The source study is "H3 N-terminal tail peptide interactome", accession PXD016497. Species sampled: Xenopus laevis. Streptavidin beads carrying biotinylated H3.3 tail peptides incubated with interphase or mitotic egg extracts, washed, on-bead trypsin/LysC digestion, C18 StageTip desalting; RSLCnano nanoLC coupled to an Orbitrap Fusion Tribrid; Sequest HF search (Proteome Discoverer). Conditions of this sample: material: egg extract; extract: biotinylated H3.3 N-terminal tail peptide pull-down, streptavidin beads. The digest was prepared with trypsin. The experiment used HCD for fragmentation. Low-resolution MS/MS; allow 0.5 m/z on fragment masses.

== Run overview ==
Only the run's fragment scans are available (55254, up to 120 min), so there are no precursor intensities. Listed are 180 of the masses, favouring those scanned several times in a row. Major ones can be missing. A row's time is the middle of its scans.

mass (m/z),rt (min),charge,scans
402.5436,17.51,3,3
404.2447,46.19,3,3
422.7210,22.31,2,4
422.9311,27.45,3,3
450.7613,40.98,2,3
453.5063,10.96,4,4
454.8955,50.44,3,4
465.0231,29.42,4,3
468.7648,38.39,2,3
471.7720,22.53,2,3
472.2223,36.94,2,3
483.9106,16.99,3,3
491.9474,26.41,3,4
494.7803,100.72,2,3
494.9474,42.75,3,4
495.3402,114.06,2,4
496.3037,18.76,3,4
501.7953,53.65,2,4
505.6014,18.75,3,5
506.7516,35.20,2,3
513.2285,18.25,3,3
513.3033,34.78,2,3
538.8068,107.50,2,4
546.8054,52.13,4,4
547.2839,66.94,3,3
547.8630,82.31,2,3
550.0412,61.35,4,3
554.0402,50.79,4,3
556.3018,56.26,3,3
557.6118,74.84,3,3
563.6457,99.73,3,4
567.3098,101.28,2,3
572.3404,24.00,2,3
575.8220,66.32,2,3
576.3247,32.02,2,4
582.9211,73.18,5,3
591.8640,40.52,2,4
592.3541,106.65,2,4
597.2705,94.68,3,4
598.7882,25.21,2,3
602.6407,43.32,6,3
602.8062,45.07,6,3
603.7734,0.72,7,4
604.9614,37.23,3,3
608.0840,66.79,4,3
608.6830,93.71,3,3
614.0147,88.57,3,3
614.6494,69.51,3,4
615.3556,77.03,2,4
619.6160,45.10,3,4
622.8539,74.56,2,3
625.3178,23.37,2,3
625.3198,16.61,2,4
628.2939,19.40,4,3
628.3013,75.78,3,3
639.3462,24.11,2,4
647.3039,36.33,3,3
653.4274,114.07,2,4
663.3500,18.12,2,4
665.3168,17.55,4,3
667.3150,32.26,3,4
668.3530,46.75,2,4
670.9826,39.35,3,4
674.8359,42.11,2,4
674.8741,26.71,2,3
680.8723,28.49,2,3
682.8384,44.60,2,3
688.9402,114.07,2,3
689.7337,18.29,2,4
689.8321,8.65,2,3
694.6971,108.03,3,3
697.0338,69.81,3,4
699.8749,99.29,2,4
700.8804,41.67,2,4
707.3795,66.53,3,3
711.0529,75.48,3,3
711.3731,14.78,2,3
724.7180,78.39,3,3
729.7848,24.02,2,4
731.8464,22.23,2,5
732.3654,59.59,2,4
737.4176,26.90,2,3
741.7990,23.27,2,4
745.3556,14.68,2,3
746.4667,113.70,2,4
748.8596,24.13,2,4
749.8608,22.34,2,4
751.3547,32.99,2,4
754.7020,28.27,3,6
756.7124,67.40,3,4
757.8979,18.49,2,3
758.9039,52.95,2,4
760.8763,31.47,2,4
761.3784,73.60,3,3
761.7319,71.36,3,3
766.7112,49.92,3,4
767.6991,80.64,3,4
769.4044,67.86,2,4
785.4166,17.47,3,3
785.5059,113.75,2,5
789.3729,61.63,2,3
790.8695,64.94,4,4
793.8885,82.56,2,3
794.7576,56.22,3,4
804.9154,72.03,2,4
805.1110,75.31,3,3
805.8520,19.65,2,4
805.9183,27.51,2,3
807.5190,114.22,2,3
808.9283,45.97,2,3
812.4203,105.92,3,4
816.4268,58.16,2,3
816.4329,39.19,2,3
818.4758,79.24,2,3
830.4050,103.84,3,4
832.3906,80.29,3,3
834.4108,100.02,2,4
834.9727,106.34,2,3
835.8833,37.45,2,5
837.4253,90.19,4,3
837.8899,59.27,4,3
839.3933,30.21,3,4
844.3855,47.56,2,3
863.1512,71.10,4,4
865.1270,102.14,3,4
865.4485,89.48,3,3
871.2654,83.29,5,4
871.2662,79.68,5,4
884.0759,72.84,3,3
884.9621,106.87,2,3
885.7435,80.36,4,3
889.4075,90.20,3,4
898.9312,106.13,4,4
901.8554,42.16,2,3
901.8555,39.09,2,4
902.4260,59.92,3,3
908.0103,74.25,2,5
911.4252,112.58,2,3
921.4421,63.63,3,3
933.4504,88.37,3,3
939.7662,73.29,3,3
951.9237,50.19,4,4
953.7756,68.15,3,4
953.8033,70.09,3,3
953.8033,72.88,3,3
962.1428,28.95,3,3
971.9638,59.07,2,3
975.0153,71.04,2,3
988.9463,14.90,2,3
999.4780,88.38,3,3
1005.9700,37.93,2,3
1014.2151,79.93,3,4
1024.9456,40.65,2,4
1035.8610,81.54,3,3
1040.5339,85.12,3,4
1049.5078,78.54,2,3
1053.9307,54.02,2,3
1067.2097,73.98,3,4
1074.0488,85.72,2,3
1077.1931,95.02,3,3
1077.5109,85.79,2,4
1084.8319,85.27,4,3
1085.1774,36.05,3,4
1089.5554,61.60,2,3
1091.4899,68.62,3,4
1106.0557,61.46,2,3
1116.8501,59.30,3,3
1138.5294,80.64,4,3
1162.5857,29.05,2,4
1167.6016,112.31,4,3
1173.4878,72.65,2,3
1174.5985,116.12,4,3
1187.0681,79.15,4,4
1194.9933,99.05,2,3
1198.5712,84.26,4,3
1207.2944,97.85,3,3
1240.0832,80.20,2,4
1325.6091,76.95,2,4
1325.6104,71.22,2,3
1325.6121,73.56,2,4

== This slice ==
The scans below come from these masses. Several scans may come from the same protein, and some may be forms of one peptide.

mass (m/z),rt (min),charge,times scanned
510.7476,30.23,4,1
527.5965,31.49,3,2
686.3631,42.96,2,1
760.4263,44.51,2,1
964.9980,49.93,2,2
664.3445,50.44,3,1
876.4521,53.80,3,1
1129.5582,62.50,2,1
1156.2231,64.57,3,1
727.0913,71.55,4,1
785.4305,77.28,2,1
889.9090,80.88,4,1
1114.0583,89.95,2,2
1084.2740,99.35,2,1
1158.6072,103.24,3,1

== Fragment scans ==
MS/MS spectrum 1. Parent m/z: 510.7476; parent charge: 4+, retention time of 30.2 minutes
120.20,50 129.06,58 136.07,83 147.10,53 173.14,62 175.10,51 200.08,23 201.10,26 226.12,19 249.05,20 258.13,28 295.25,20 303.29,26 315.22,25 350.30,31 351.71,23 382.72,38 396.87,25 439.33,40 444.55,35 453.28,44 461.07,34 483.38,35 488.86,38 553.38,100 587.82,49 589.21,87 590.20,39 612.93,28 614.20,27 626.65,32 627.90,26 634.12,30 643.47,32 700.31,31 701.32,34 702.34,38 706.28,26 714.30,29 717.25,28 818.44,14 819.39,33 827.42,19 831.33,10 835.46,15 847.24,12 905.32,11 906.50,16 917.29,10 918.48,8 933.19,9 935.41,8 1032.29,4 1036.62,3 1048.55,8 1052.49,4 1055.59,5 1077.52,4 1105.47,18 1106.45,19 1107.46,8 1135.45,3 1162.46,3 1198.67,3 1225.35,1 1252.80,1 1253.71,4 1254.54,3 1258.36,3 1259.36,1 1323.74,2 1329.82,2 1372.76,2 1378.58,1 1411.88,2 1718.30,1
Peptide candidates:
  GDYHRYLAEFAQGNDRK, 0.99
Assignments: imm(F) at 120.20, y1-H2O at 129.06, imm(Y) at 136.07, y1 at 147.10, b2 at 173.14, y5^2 at 295.25, y2 at 303.29, b5^2 at 315.22, b6^2 at 396.87, b7^2 at 453.28, b8^2 at 488.86, b9^2 at 553.38, y5 at 589.21, y5 isotope at 590.20, b10^2 at 626.65, y12^2 at 706.28, y6 at 717.25, b7 at 905.32, y8 at 935.41, a9 at 1077.52, b9 at 1105.47, y10 at 1135.45, b11 at 1323.74, y12 at 1411.88

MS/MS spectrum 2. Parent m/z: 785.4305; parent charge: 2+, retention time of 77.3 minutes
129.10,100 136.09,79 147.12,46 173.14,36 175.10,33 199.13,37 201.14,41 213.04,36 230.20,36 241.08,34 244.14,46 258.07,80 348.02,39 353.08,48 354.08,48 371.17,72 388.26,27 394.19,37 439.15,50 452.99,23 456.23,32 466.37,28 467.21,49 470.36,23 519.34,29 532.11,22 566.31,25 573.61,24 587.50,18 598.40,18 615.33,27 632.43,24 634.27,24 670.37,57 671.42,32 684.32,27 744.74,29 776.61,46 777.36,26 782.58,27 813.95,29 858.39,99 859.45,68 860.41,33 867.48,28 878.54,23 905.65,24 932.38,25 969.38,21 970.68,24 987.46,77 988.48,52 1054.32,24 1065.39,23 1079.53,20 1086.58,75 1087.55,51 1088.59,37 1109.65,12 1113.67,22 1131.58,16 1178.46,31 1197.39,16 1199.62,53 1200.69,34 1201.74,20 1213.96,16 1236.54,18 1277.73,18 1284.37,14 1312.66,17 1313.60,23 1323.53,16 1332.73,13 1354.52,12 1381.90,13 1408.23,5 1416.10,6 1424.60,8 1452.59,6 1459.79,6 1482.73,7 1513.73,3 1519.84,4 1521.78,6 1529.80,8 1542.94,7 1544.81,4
Peptide candidates:
  QEILVEPEIFGAPK, 0.99
Assignments: y1-H2O at 129.10, y1 at 147.12, a2 at 230.20, b2-NH3 at 241.08, y2 at 244.14, b2 at 258.07, b3-H2O at 353.08, b3 at 371.17, a4 at 456.23, b4-H2O at 466.37, b4-NH3 at 467.21, y5 at 519.34, b5-NH3 at 566.31, y6-NH3 at 615.33, y6 at 632.43, a6 at 684.32, precursor-H2O^2 at 776.61, y8 at 858.39, y8 isotope at 859.45, y9-H2O at 969.38, y9 at 987.46, y9 isotope at 988.48, y10 at 1086.58, y10 isotope at 1087.55, y11 at 1199.62, y11 isotope at 1200.69, y12 at 1312.66

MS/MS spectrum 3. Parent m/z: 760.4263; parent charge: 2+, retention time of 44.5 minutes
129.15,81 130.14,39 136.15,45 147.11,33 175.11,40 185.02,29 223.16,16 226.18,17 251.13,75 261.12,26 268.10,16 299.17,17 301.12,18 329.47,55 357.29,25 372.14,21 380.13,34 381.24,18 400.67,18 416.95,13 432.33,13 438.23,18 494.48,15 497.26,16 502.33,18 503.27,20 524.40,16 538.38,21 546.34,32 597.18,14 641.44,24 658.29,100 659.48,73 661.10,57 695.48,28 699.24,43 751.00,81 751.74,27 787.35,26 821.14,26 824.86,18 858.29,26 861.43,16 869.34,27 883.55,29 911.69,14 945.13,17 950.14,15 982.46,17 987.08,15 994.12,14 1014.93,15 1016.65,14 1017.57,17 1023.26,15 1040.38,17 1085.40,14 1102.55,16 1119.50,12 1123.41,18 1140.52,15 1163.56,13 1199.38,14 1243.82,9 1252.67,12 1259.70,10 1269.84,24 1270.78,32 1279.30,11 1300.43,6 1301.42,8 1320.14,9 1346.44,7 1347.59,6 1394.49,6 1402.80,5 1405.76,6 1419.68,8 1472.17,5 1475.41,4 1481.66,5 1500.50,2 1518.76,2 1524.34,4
Peptide candidates:
  LHEGTVALPVLENK, 0.99
Assignments: y1-H2O at 129.15, y1 at 147.11, a2 at 223.16, b2 at 251.13, y2 at 261.12, y3-H2O at 372.14, b3 at 380.13, y4 at 503.27, y6 at 699.24, precursor-H2O^2 at 751.00, y8 at 883.55, y9 at 982.46, b10 at 1017.57, y11 at 1140.52, y12-NH3 at 1252.67, b12 at 1259.70

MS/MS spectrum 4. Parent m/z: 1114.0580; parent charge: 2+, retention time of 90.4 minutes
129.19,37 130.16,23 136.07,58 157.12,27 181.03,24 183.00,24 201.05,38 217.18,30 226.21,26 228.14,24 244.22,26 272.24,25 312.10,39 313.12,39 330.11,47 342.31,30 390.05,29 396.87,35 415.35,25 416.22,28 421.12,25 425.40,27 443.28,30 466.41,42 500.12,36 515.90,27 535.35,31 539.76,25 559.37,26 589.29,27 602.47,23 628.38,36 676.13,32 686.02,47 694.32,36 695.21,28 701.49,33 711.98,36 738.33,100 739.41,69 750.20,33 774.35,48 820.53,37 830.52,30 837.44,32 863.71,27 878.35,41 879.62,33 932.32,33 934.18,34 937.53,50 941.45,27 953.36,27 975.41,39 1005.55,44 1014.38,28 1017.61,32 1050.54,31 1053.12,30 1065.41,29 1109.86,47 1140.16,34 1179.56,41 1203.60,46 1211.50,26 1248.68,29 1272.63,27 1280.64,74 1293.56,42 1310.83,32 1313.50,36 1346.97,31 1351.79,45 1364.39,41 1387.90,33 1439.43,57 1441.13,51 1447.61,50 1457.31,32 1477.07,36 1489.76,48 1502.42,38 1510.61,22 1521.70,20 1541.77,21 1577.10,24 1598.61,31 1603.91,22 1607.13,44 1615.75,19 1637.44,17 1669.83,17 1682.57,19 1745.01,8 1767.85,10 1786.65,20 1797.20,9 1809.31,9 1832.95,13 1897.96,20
Peptide candidates:
  ESILVNGYALNCIVGSQSMTK, 0.90
Assignments: y1-H2O at 129.19, imm(Y) at 136.07, b2 at 217.18, b3-H2O at 312.10, b3 at 330.11, a4 at 415.35, b4 at 443.28, a6 at 628.38, y7 at 738.33, y8 at 837.44, y12 at 1280.64, y13 at 1351.79, b14 at 1489.76, b16-H2O at 1615.75, y17-NH3 at 1767.85, y18 at 1897.96

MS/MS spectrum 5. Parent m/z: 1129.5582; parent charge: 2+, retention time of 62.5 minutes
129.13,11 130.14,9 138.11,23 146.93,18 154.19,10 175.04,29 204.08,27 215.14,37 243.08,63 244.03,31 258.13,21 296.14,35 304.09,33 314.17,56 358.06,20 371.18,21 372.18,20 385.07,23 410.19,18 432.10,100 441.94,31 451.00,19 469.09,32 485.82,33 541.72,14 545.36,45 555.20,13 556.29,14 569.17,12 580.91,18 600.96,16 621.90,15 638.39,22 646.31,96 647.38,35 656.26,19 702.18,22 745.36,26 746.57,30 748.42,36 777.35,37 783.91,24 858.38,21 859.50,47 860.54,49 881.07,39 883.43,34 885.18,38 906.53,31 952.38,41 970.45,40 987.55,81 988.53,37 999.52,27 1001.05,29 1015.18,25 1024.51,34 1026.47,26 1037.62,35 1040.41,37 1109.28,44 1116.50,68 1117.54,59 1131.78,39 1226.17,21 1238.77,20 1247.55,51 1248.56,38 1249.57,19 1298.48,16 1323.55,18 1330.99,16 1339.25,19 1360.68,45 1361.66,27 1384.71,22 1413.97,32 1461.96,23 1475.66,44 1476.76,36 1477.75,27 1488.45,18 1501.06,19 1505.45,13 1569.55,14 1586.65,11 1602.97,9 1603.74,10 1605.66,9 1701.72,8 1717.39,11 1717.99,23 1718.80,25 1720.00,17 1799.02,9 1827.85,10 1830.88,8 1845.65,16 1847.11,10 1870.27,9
Peptide candidates:
  ELAVQNQDLMEQNVTLQER, 0.99
Assignments: y1 at 175.04, a2 at 215.14, b2 at 243.08, b3-H2O at 296.14, y2 at 304.09, b3 at 314.17, y3 at 432.10, y4 at 545.36, b6-NH3 at 638.39, y5 at 646.31, y5 isotope at 647.38, y6 at 745.36, y7 or y14^2 at 859.50, y8 at 987.55, y8 isotope at 988.53, y9 at 1116.50, y9 isotope at 1117.54, y10 at 1247.55, y10 isotope at 1248.56, y11 at 1360.68, y11 isotope at 1361.66, y12 at 1475.66, y12 isotope at 1476.76, y13 at 1603.74, y15-H2O at 1827.85

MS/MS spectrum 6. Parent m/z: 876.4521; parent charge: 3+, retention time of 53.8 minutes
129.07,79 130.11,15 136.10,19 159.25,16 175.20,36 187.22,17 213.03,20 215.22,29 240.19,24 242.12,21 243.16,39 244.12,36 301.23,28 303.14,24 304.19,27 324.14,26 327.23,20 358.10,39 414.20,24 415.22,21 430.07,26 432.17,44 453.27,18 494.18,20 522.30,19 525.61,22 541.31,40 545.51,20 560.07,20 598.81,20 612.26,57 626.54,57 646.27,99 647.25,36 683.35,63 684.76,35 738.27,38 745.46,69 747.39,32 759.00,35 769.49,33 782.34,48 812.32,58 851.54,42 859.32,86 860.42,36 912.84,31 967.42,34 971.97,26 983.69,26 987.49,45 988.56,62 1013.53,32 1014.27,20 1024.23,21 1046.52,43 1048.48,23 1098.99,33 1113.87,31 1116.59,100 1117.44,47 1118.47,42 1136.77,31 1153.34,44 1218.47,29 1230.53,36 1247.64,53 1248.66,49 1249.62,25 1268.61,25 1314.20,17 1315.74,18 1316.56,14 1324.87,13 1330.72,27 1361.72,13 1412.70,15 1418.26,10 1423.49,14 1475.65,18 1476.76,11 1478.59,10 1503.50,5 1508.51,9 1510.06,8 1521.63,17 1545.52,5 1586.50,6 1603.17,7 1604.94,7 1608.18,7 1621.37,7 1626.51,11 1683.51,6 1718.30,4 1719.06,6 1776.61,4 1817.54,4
Against scan 5, this peptide measures about 369.23 Da heavier. The peaks in common include scan 5's y2, y3, y5, y6, y8, y9, y10 and y12. Moved by the same mass: that scan's b2 to 612.26 (b6 here), b3 to 683.35 (b7 here).
Peptide candidates:
  AAVKELAVQNQDLMEQNVTLQER, 0.99
Assignments: y1 at 175.20, b3 at 242.12, y2 at 304.19, y3-H2O at 414.20, y3 at 432.17, y8^2 at 494.18, b6 at 612.26, y5 at 646.27, y5 isotope at 647.25, b7 at 683.35, y12^2 at 738.27, y6 at 745.46, b8 at 782.34, y7 or y14^2 at 859.32, y8 at 987.49, b20^2 at 1098.99, y9 at 1116.59, y9 isotope at 1117.44, y10 at 1247.64, y10 isotope at 1248.66, y12 at 1475.65, y12 isotope at 1476.76

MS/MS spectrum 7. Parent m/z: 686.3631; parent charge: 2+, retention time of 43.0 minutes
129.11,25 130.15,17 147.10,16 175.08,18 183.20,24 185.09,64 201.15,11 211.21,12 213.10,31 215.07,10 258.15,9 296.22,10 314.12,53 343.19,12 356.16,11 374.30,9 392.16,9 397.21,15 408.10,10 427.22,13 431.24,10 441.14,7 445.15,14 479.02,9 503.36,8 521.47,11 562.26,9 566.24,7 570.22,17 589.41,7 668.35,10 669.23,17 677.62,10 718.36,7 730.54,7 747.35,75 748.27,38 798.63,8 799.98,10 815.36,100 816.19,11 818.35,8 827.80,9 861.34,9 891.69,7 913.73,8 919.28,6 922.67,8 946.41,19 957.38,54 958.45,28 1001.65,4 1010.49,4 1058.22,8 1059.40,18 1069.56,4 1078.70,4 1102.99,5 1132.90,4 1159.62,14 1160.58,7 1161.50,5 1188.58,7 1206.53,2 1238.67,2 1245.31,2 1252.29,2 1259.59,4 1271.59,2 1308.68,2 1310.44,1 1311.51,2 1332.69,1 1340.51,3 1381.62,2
Peptide candidates:
  VLTTPIPEENMK, 0.99
Assignments: y1-H2O at 129.11, y1 at 147.10, a2 at 185.09, b2 at 213.10, b3-H2O at 296.22, b3 at 314.12, y6^2 or y3-H2O at 374.30, y3 at 392.16, b4-H2O at 397.21, y4-H2O at 503.36, precursor-H2O^2 at 677.62, y6 at 747.35, y6 isotope at 748.27, y8 at 957.38, y8 isotope at 958.45, y10 at 1159.62, y10 isotope at 1160.58

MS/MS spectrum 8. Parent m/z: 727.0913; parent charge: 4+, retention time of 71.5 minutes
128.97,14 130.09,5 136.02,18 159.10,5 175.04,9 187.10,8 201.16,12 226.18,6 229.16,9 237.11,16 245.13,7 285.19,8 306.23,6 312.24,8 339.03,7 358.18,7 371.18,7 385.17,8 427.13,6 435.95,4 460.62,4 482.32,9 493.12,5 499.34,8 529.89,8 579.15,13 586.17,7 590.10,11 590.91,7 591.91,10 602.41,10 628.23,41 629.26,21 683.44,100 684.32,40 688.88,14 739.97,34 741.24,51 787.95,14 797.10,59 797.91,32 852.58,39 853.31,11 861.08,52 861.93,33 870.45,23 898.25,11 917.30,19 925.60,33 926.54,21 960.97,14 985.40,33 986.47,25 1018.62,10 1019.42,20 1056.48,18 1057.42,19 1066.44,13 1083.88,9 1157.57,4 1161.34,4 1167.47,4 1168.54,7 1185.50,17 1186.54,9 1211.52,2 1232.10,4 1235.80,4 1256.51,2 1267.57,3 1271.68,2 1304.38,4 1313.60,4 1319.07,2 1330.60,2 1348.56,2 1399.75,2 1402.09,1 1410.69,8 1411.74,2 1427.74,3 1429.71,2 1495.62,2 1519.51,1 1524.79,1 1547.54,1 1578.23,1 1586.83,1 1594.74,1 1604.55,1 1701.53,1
Peptide candidates:
  RLDNELEDAEQNLGESEIRDAMMAR, 0.99
Assignments: b2^2 at 136.02, y1 at 175.04, y2-NH3 at 229.16, b6^2 at 371.18, b3 at 385.17, y8^2 at 482.32, b8^2 at 493.12, b4 at 499.34, y5 at 579.15, b5 at 628.23, b5 isotope at 629.26, y12^2 at 683.44, y13^2 at 739.97, b6 at 741.24, y14-H2O^2 at 787.95, y14^2 at 797.10, b7-NH3 at 853.31, y15^2 at 861.08, b7 at 870.45, y24^3 at 917.30, y16^2 at 925.60, y17^2 at 960.97, b8 at 985.40, b8 isotope at 986.47, y18^2 at 1018.62, b18-H2O^2 at 1019.42, b9 at 1056.48, a10 at 1157.57, b10-H2O at 1167.47, b10-NH3 at 1168.54, b10 at 1185.50, b10 isotope at 1186.54, b11 at 1313.60, y23^2 at 1319.07, b23^2 at 1330.60, y12-NH3 at 1348.56, b12 at 1427.74

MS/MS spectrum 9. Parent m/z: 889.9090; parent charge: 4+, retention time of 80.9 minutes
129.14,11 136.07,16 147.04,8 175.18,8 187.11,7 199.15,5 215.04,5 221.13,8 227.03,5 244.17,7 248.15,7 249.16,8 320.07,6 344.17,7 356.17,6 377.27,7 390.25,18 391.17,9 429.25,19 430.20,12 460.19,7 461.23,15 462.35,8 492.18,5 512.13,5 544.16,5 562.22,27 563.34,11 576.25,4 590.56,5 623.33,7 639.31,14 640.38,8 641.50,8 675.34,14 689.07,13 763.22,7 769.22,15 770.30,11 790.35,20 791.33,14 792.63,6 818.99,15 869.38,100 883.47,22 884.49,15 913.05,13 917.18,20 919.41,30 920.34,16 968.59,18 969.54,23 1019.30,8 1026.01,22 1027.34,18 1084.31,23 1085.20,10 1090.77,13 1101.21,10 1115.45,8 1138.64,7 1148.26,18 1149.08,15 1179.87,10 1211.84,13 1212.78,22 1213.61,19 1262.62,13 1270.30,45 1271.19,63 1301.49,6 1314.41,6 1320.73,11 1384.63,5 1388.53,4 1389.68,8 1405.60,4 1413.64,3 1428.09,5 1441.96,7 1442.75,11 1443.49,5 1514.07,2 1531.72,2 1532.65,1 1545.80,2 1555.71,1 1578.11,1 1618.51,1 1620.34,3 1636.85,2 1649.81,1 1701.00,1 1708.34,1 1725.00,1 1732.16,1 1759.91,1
Peptide candidates:
  DYRPISELDRYEVEGLDDEEDVEDLTASQR, 0.99
Assignments: imm(Y) at 136.07, y1 at 175.18, y3 at 390.25, y8^2 at 460.19, y4 at 461.23, y5-H2O at 544.16, y5 at 562.22, y5 isotope at 563.34, b10^2 at 623.33, y6 at 675.34, b12^2 at 769.22, y7 at 790.35, b13^2 at 818.99, b14^2 at 883.47, y8 at 919.41, y8 isotope at 920.34, b16^2 at 968.59, b17^2 at 1026.01, y10-H2O at 1115.45, b20^2 at 1212.78, y11 at 1262.62, b21^2 at 1270.30, b13 at 1636.85

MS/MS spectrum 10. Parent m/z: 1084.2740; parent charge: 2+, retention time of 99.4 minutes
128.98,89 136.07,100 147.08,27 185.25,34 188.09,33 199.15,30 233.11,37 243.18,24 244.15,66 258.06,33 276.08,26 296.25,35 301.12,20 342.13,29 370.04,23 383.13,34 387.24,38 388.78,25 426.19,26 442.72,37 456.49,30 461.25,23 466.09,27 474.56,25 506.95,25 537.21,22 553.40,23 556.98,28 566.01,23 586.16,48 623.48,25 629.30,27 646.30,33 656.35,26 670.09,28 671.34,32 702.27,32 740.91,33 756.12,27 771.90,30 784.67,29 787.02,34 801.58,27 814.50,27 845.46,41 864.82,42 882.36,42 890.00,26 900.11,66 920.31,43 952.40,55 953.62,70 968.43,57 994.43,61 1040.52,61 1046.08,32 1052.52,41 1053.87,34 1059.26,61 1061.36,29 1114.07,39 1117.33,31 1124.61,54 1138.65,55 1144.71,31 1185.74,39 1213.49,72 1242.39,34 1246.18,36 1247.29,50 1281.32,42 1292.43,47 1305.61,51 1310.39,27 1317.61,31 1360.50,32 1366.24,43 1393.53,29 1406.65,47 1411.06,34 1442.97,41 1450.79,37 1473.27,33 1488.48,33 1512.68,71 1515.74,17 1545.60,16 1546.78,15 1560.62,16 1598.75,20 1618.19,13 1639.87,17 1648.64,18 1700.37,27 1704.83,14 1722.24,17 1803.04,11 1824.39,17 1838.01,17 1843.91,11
Peptide candidates: unknown

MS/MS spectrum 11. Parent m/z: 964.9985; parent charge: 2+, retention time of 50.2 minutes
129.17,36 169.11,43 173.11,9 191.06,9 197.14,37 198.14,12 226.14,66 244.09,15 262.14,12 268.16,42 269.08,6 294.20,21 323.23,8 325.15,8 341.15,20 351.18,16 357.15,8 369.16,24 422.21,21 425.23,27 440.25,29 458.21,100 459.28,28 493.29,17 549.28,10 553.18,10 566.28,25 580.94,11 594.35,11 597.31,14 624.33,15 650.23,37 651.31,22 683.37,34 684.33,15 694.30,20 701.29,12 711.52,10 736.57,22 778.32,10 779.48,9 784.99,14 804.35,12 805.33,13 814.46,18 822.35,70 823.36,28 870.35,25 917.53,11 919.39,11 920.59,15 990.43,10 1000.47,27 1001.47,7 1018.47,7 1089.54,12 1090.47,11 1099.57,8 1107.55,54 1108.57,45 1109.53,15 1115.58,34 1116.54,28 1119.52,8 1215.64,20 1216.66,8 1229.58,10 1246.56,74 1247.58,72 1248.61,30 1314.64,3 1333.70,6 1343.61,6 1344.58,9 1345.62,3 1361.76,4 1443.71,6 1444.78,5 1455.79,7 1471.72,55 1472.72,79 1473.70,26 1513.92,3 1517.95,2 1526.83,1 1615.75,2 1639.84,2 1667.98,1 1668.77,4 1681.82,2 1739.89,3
Peptide candidates:
  GAKPDQPQPPVMPQPVATA, 0.99
Assignments: b2 at 129.17, y2-H2O at 173.11, y2 at 191.06, y3-H2O at 244.09, y3 at 262.14, y5-H2O at 440.25, y5 at 458.21, y5 isotope at 459.28, b6 at 597.31, y7 at 683.37, y7 isotope at 684.33, b7 at 694.30, b14^2 at 736.57, b15^2 at 784.99, b8-H2O at 804.35, b8-NH3 at 805.33, y8 at 814.46, b8 at 822.35, b8 isotope at 823.36, b9 at 919.39, b18^2 at 920.59, y11-H2O at 1089.54, y11-H2O isotope at 1090.47, y11 at 1107.55, y11 isotope at 1108.57, b11 at 1115.58, b11 isotope at 1116.54, b12-NH3 at 1229.58, b12 at 1246.56, b12 isotope at 1247.58, y13-H2O at 1314.64, b13 at 1343.61, b14 at 1471.72, a16 at 1639.84, b16 at 1667.98

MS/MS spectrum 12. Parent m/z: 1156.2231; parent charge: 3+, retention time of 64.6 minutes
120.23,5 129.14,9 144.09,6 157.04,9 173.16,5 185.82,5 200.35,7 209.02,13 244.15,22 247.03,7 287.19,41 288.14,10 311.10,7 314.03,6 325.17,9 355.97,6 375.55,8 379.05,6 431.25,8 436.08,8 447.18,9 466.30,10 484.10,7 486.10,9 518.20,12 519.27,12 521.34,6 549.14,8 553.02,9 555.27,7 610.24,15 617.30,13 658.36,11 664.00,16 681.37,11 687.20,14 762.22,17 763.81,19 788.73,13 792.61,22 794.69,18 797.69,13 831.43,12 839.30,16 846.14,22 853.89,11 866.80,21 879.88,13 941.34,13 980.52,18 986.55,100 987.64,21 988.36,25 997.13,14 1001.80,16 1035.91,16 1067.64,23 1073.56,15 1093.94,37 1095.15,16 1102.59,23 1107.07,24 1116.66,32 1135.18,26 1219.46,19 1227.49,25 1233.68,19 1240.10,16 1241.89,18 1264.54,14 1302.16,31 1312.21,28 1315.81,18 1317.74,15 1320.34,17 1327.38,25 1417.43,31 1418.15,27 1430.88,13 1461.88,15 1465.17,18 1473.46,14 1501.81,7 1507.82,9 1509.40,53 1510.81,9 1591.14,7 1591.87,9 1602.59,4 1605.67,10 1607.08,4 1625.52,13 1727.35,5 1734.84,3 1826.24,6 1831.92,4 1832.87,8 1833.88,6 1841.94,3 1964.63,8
Peptide candidates:
  TGQYALYQN[+0.9840]SHGWKPEQYSLQPGAEISAWR, 0.35
  TGQYALYQNSHGWKPEQYSLQ[+0.9840]PGAEISAWR, 0.25
  TGQYALYQ[+0.9840]NSHGWKPEQYSLQPGAEISAWR, 0.20
  TGQYALYQNSHGWKPEQ[+0.9840]YSLQPGAEISAWR, 0.05
The peaks do not settle the modification site.
Assignments (top candidate): b3^2 at 144.09, y1-H2O at 157.04, b3 at 287.19, y4 at 519.27, b5 at 521.34, b6-NH3 at 617.30, b15^2 at 866.80, y17^2 at 980.52, y9 at 986.55, y9 isotope at 987.64, y18^2 at 1073.56, y29-H2O^3 at 1116.66, y11 at 1227.49, b11 at 1264.54, y24^2 at 1417.43, b25^2 at 1418.15, b13 at 1507.82, y26^2 at 1509.40, y27^2 at 1591.14, y14 at 1605.67, y15 at 1734.84, y16 at 1831.92

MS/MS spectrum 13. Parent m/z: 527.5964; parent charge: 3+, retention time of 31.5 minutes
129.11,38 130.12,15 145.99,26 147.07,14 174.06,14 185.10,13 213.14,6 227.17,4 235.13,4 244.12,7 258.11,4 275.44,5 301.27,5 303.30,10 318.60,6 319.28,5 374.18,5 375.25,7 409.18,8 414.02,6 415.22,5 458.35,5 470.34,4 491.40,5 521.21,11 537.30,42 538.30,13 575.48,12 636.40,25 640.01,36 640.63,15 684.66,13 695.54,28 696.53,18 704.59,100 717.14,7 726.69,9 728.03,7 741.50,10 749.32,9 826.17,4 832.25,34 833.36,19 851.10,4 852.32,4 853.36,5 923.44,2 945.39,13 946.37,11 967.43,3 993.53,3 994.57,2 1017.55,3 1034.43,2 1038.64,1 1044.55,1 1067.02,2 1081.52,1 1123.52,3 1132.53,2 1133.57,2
Peptide candidates:
  [+42.0106]-MEEREDLVYRAK, 0.99
Assignments: y1-H2O at 129.11, a1 at 145.99, y1 at 147.07, b1 at 174.06, y5^2 at 318.60, y3 at 374.18, y6^2 at 375.25, y4 at 537.30, y4 isotope at 538.30, y9^2 at 575.48, y5 at 636.40, y10^2 at 640.01, y11-H2O^2 at 695.54, y11^2 at 704.59, b5 at 717.14, y6 at 749.32, b6 at 832.25, b6 isotope at 833.36, b7 at 945.39, y8 at 993.53, b8 at 1044.55

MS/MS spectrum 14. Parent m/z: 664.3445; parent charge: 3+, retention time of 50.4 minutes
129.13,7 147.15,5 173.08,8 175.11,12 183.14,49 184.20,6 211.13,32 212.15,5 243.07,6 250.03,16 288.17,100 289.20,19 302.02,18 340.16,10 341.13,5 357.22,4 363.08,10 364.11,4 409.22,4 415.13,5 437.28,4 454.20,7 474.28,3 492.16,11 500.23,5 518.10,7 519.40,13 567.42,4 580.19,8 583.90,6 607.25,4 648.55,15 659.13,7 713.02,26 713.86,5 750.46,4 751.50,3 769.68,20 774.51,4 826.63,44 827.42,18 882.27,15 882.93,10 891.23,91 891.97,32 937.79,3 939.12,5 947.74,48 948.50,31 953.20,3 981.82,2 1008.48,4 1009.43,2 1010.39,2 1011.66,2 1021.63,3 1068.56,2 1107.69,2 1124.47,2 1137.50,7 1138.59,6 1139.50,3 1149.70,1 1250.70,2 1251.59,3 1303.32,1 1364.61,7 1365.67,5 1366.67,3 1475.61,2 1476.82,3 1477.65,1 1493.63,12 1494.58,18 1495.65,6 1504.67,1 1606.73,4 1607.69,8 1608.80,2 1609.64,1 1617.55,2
Peptide candidates:
  PLENLEEEGLPRNPDLR, 0.99
Assignments: y1 at 175.11, a2 at 183.14, b2 at 211.13, y2 at 288.17, b3 at 340.16, b4-NH3 at 437.28, b4 at 454.20, y4 at 500.23, y9^2 at 519.40, b5 at 567.42, y10^2 at 583.90, y11^2 at 648.55, y12^2 at 713.02, y13^2 at 769.68, y14^2 at 826.63, y15-H2O^2 or y15-NH3^2 at 882.27, y15^2 at 891.23, y16^2 at 947.74, b10 at 1124.47

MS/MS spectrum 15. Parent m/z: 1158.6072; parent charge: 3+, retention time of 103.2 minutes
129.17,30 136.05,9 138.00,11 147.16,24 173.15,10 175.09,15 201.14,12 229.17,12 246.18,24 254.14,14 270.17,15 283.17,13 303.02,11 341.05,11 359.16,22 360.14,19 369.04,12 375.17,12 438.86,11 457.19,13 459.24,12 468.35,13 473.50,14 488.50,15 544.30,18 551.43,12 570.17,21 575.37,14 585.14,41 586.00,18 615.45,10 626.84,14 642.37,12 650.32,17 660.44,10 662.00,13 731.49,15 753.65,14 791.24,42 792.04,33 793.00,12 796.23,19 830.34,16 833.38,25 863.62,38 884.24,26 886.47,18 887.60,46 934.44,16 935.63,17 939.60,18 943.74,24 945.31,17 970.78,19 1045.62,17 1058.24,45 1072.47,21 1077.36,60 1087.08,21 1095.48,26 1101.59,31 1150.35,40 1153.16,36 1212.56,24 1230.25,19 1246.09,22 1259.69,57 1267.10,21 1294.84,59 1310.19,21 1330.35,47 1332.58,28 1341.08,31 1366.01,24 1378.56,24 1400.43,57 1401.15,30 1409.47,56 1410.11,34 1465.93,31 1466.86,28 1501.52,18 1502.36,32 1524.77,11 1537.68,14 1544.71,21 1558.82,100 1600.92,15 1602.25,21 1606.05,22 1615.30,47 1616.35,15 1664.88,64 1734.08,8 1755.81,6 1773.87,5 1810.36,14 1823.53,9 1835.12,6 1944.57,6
Peptide candidates:
  [+42.0106]-MEGPLAVFGERSTGEVVRSQNVMAAASIANIVK, 0.90
Assignments: y1-H2O at 129.17, y1 at 147.16, y2-NH3 or b4^2 at 229.17, y2 at 246.18, b2 at 303.02, y3 at 359.16, b4 at 457.19, y4 at 473.50, y5 at 544.30, b5 at 570.17, b11^2 at 615.45, b22^3 at 796.23, b24^3 or y25^3 at 863.62, y9 or y17^2 at 886.47, b8 or b25^3 at 887.60, y27^3 at 945.31, y31^3 at 1058.24, b20^2 at 1087.08, b11-NH3 at 1212.56, b24^2 at 1294.84, b25^2 at 1330.35, b26^2 at 1366.01, b27^2 at 1409.47, b28^2 at 1465.93, b29^2 at 1501.52, b31-H2O^2 at 1606.05, b31^2 at 1615.30, a17 at 1773.87

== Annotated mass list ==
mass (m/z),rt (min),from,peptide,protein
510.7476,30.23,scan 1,GDYHRYLAEFAQGNDRK,ywhae.S
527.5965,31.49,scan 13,[+42.0106]-MEEREDLVYRAK,ywhae.S
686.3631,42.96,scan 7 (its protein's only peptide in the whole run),VLTTPIPEENMK,stx4.L (rests on one peptide)
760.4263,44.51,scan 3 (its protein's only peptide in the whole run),LHEGTVALPVLENK,trmt12.L (rests on one peptide)
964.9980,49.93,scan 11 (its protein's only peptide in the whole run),GAKPDQPQPPVMPQPVATA,rps3-b (rests on one peptide)
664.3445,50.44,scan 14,PLENLEEEGLPRNPDLR,psmd6.L
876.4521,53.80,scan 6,AAVKELAVQNQDLMEQNVTLQER,cep85.S
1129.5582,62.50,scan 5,ELAVQNQDLMEQNVTLQER,cep85.S
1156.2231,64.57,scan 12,TGQYALYQN[+0.9840]SHGWKPEQYSLQPGAEISAWR (site uncertain),cep85.S
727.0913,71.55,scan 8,RLDNELEDAEQNLGESEIRDAMMAR,psmd6.L
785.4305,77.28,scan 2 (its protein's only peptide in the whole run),QEILVEPEIFGAPK,UBX domain-containing protein 7 (A0A974HIJ3) (rests on one peptide)
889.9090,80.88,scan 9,DYRPISELDRYEVEGLDDEEDVEDLTASQR,mcm2
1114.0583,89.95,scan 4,ESILVNGYALNCIVGSQSMTK,a variant or close relative of tcp1.S
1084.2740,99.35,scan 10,unknown,-
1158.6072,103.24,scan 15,[+42.0106]-MEGPLAVFGERSTGEVVRSQNVMAAASIANIVK,tcp1.S

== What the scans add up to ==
- Scans 1 and 13: 2 peptides of 14-3-3 protein epsilon (ywhae.S, O57468). These scans cover residues 1-12 and 126-142 of its 255 residues.
- Scans 4 and 15: 2 peptides of T-complex protein 1 subunit alpha (tcp1.S, Q6NTQ5) or of its close relatives.
- Scans 5, 6 and 12: 3 peptides of Centrosomal protein 85kDa S homeolog isoform X1 (cep85.S, A0A1L8H7B4). These scans cover residues 196-225 and 579-601 of its 711 residues.
- Scans 8 and 14: 2 peptides of 26S proteasome non-ATPase regulatory subunit 6 (psmd6.L, Q7ZYE1). These scans cover residues 2-18 and 83-107 of its 389 residues.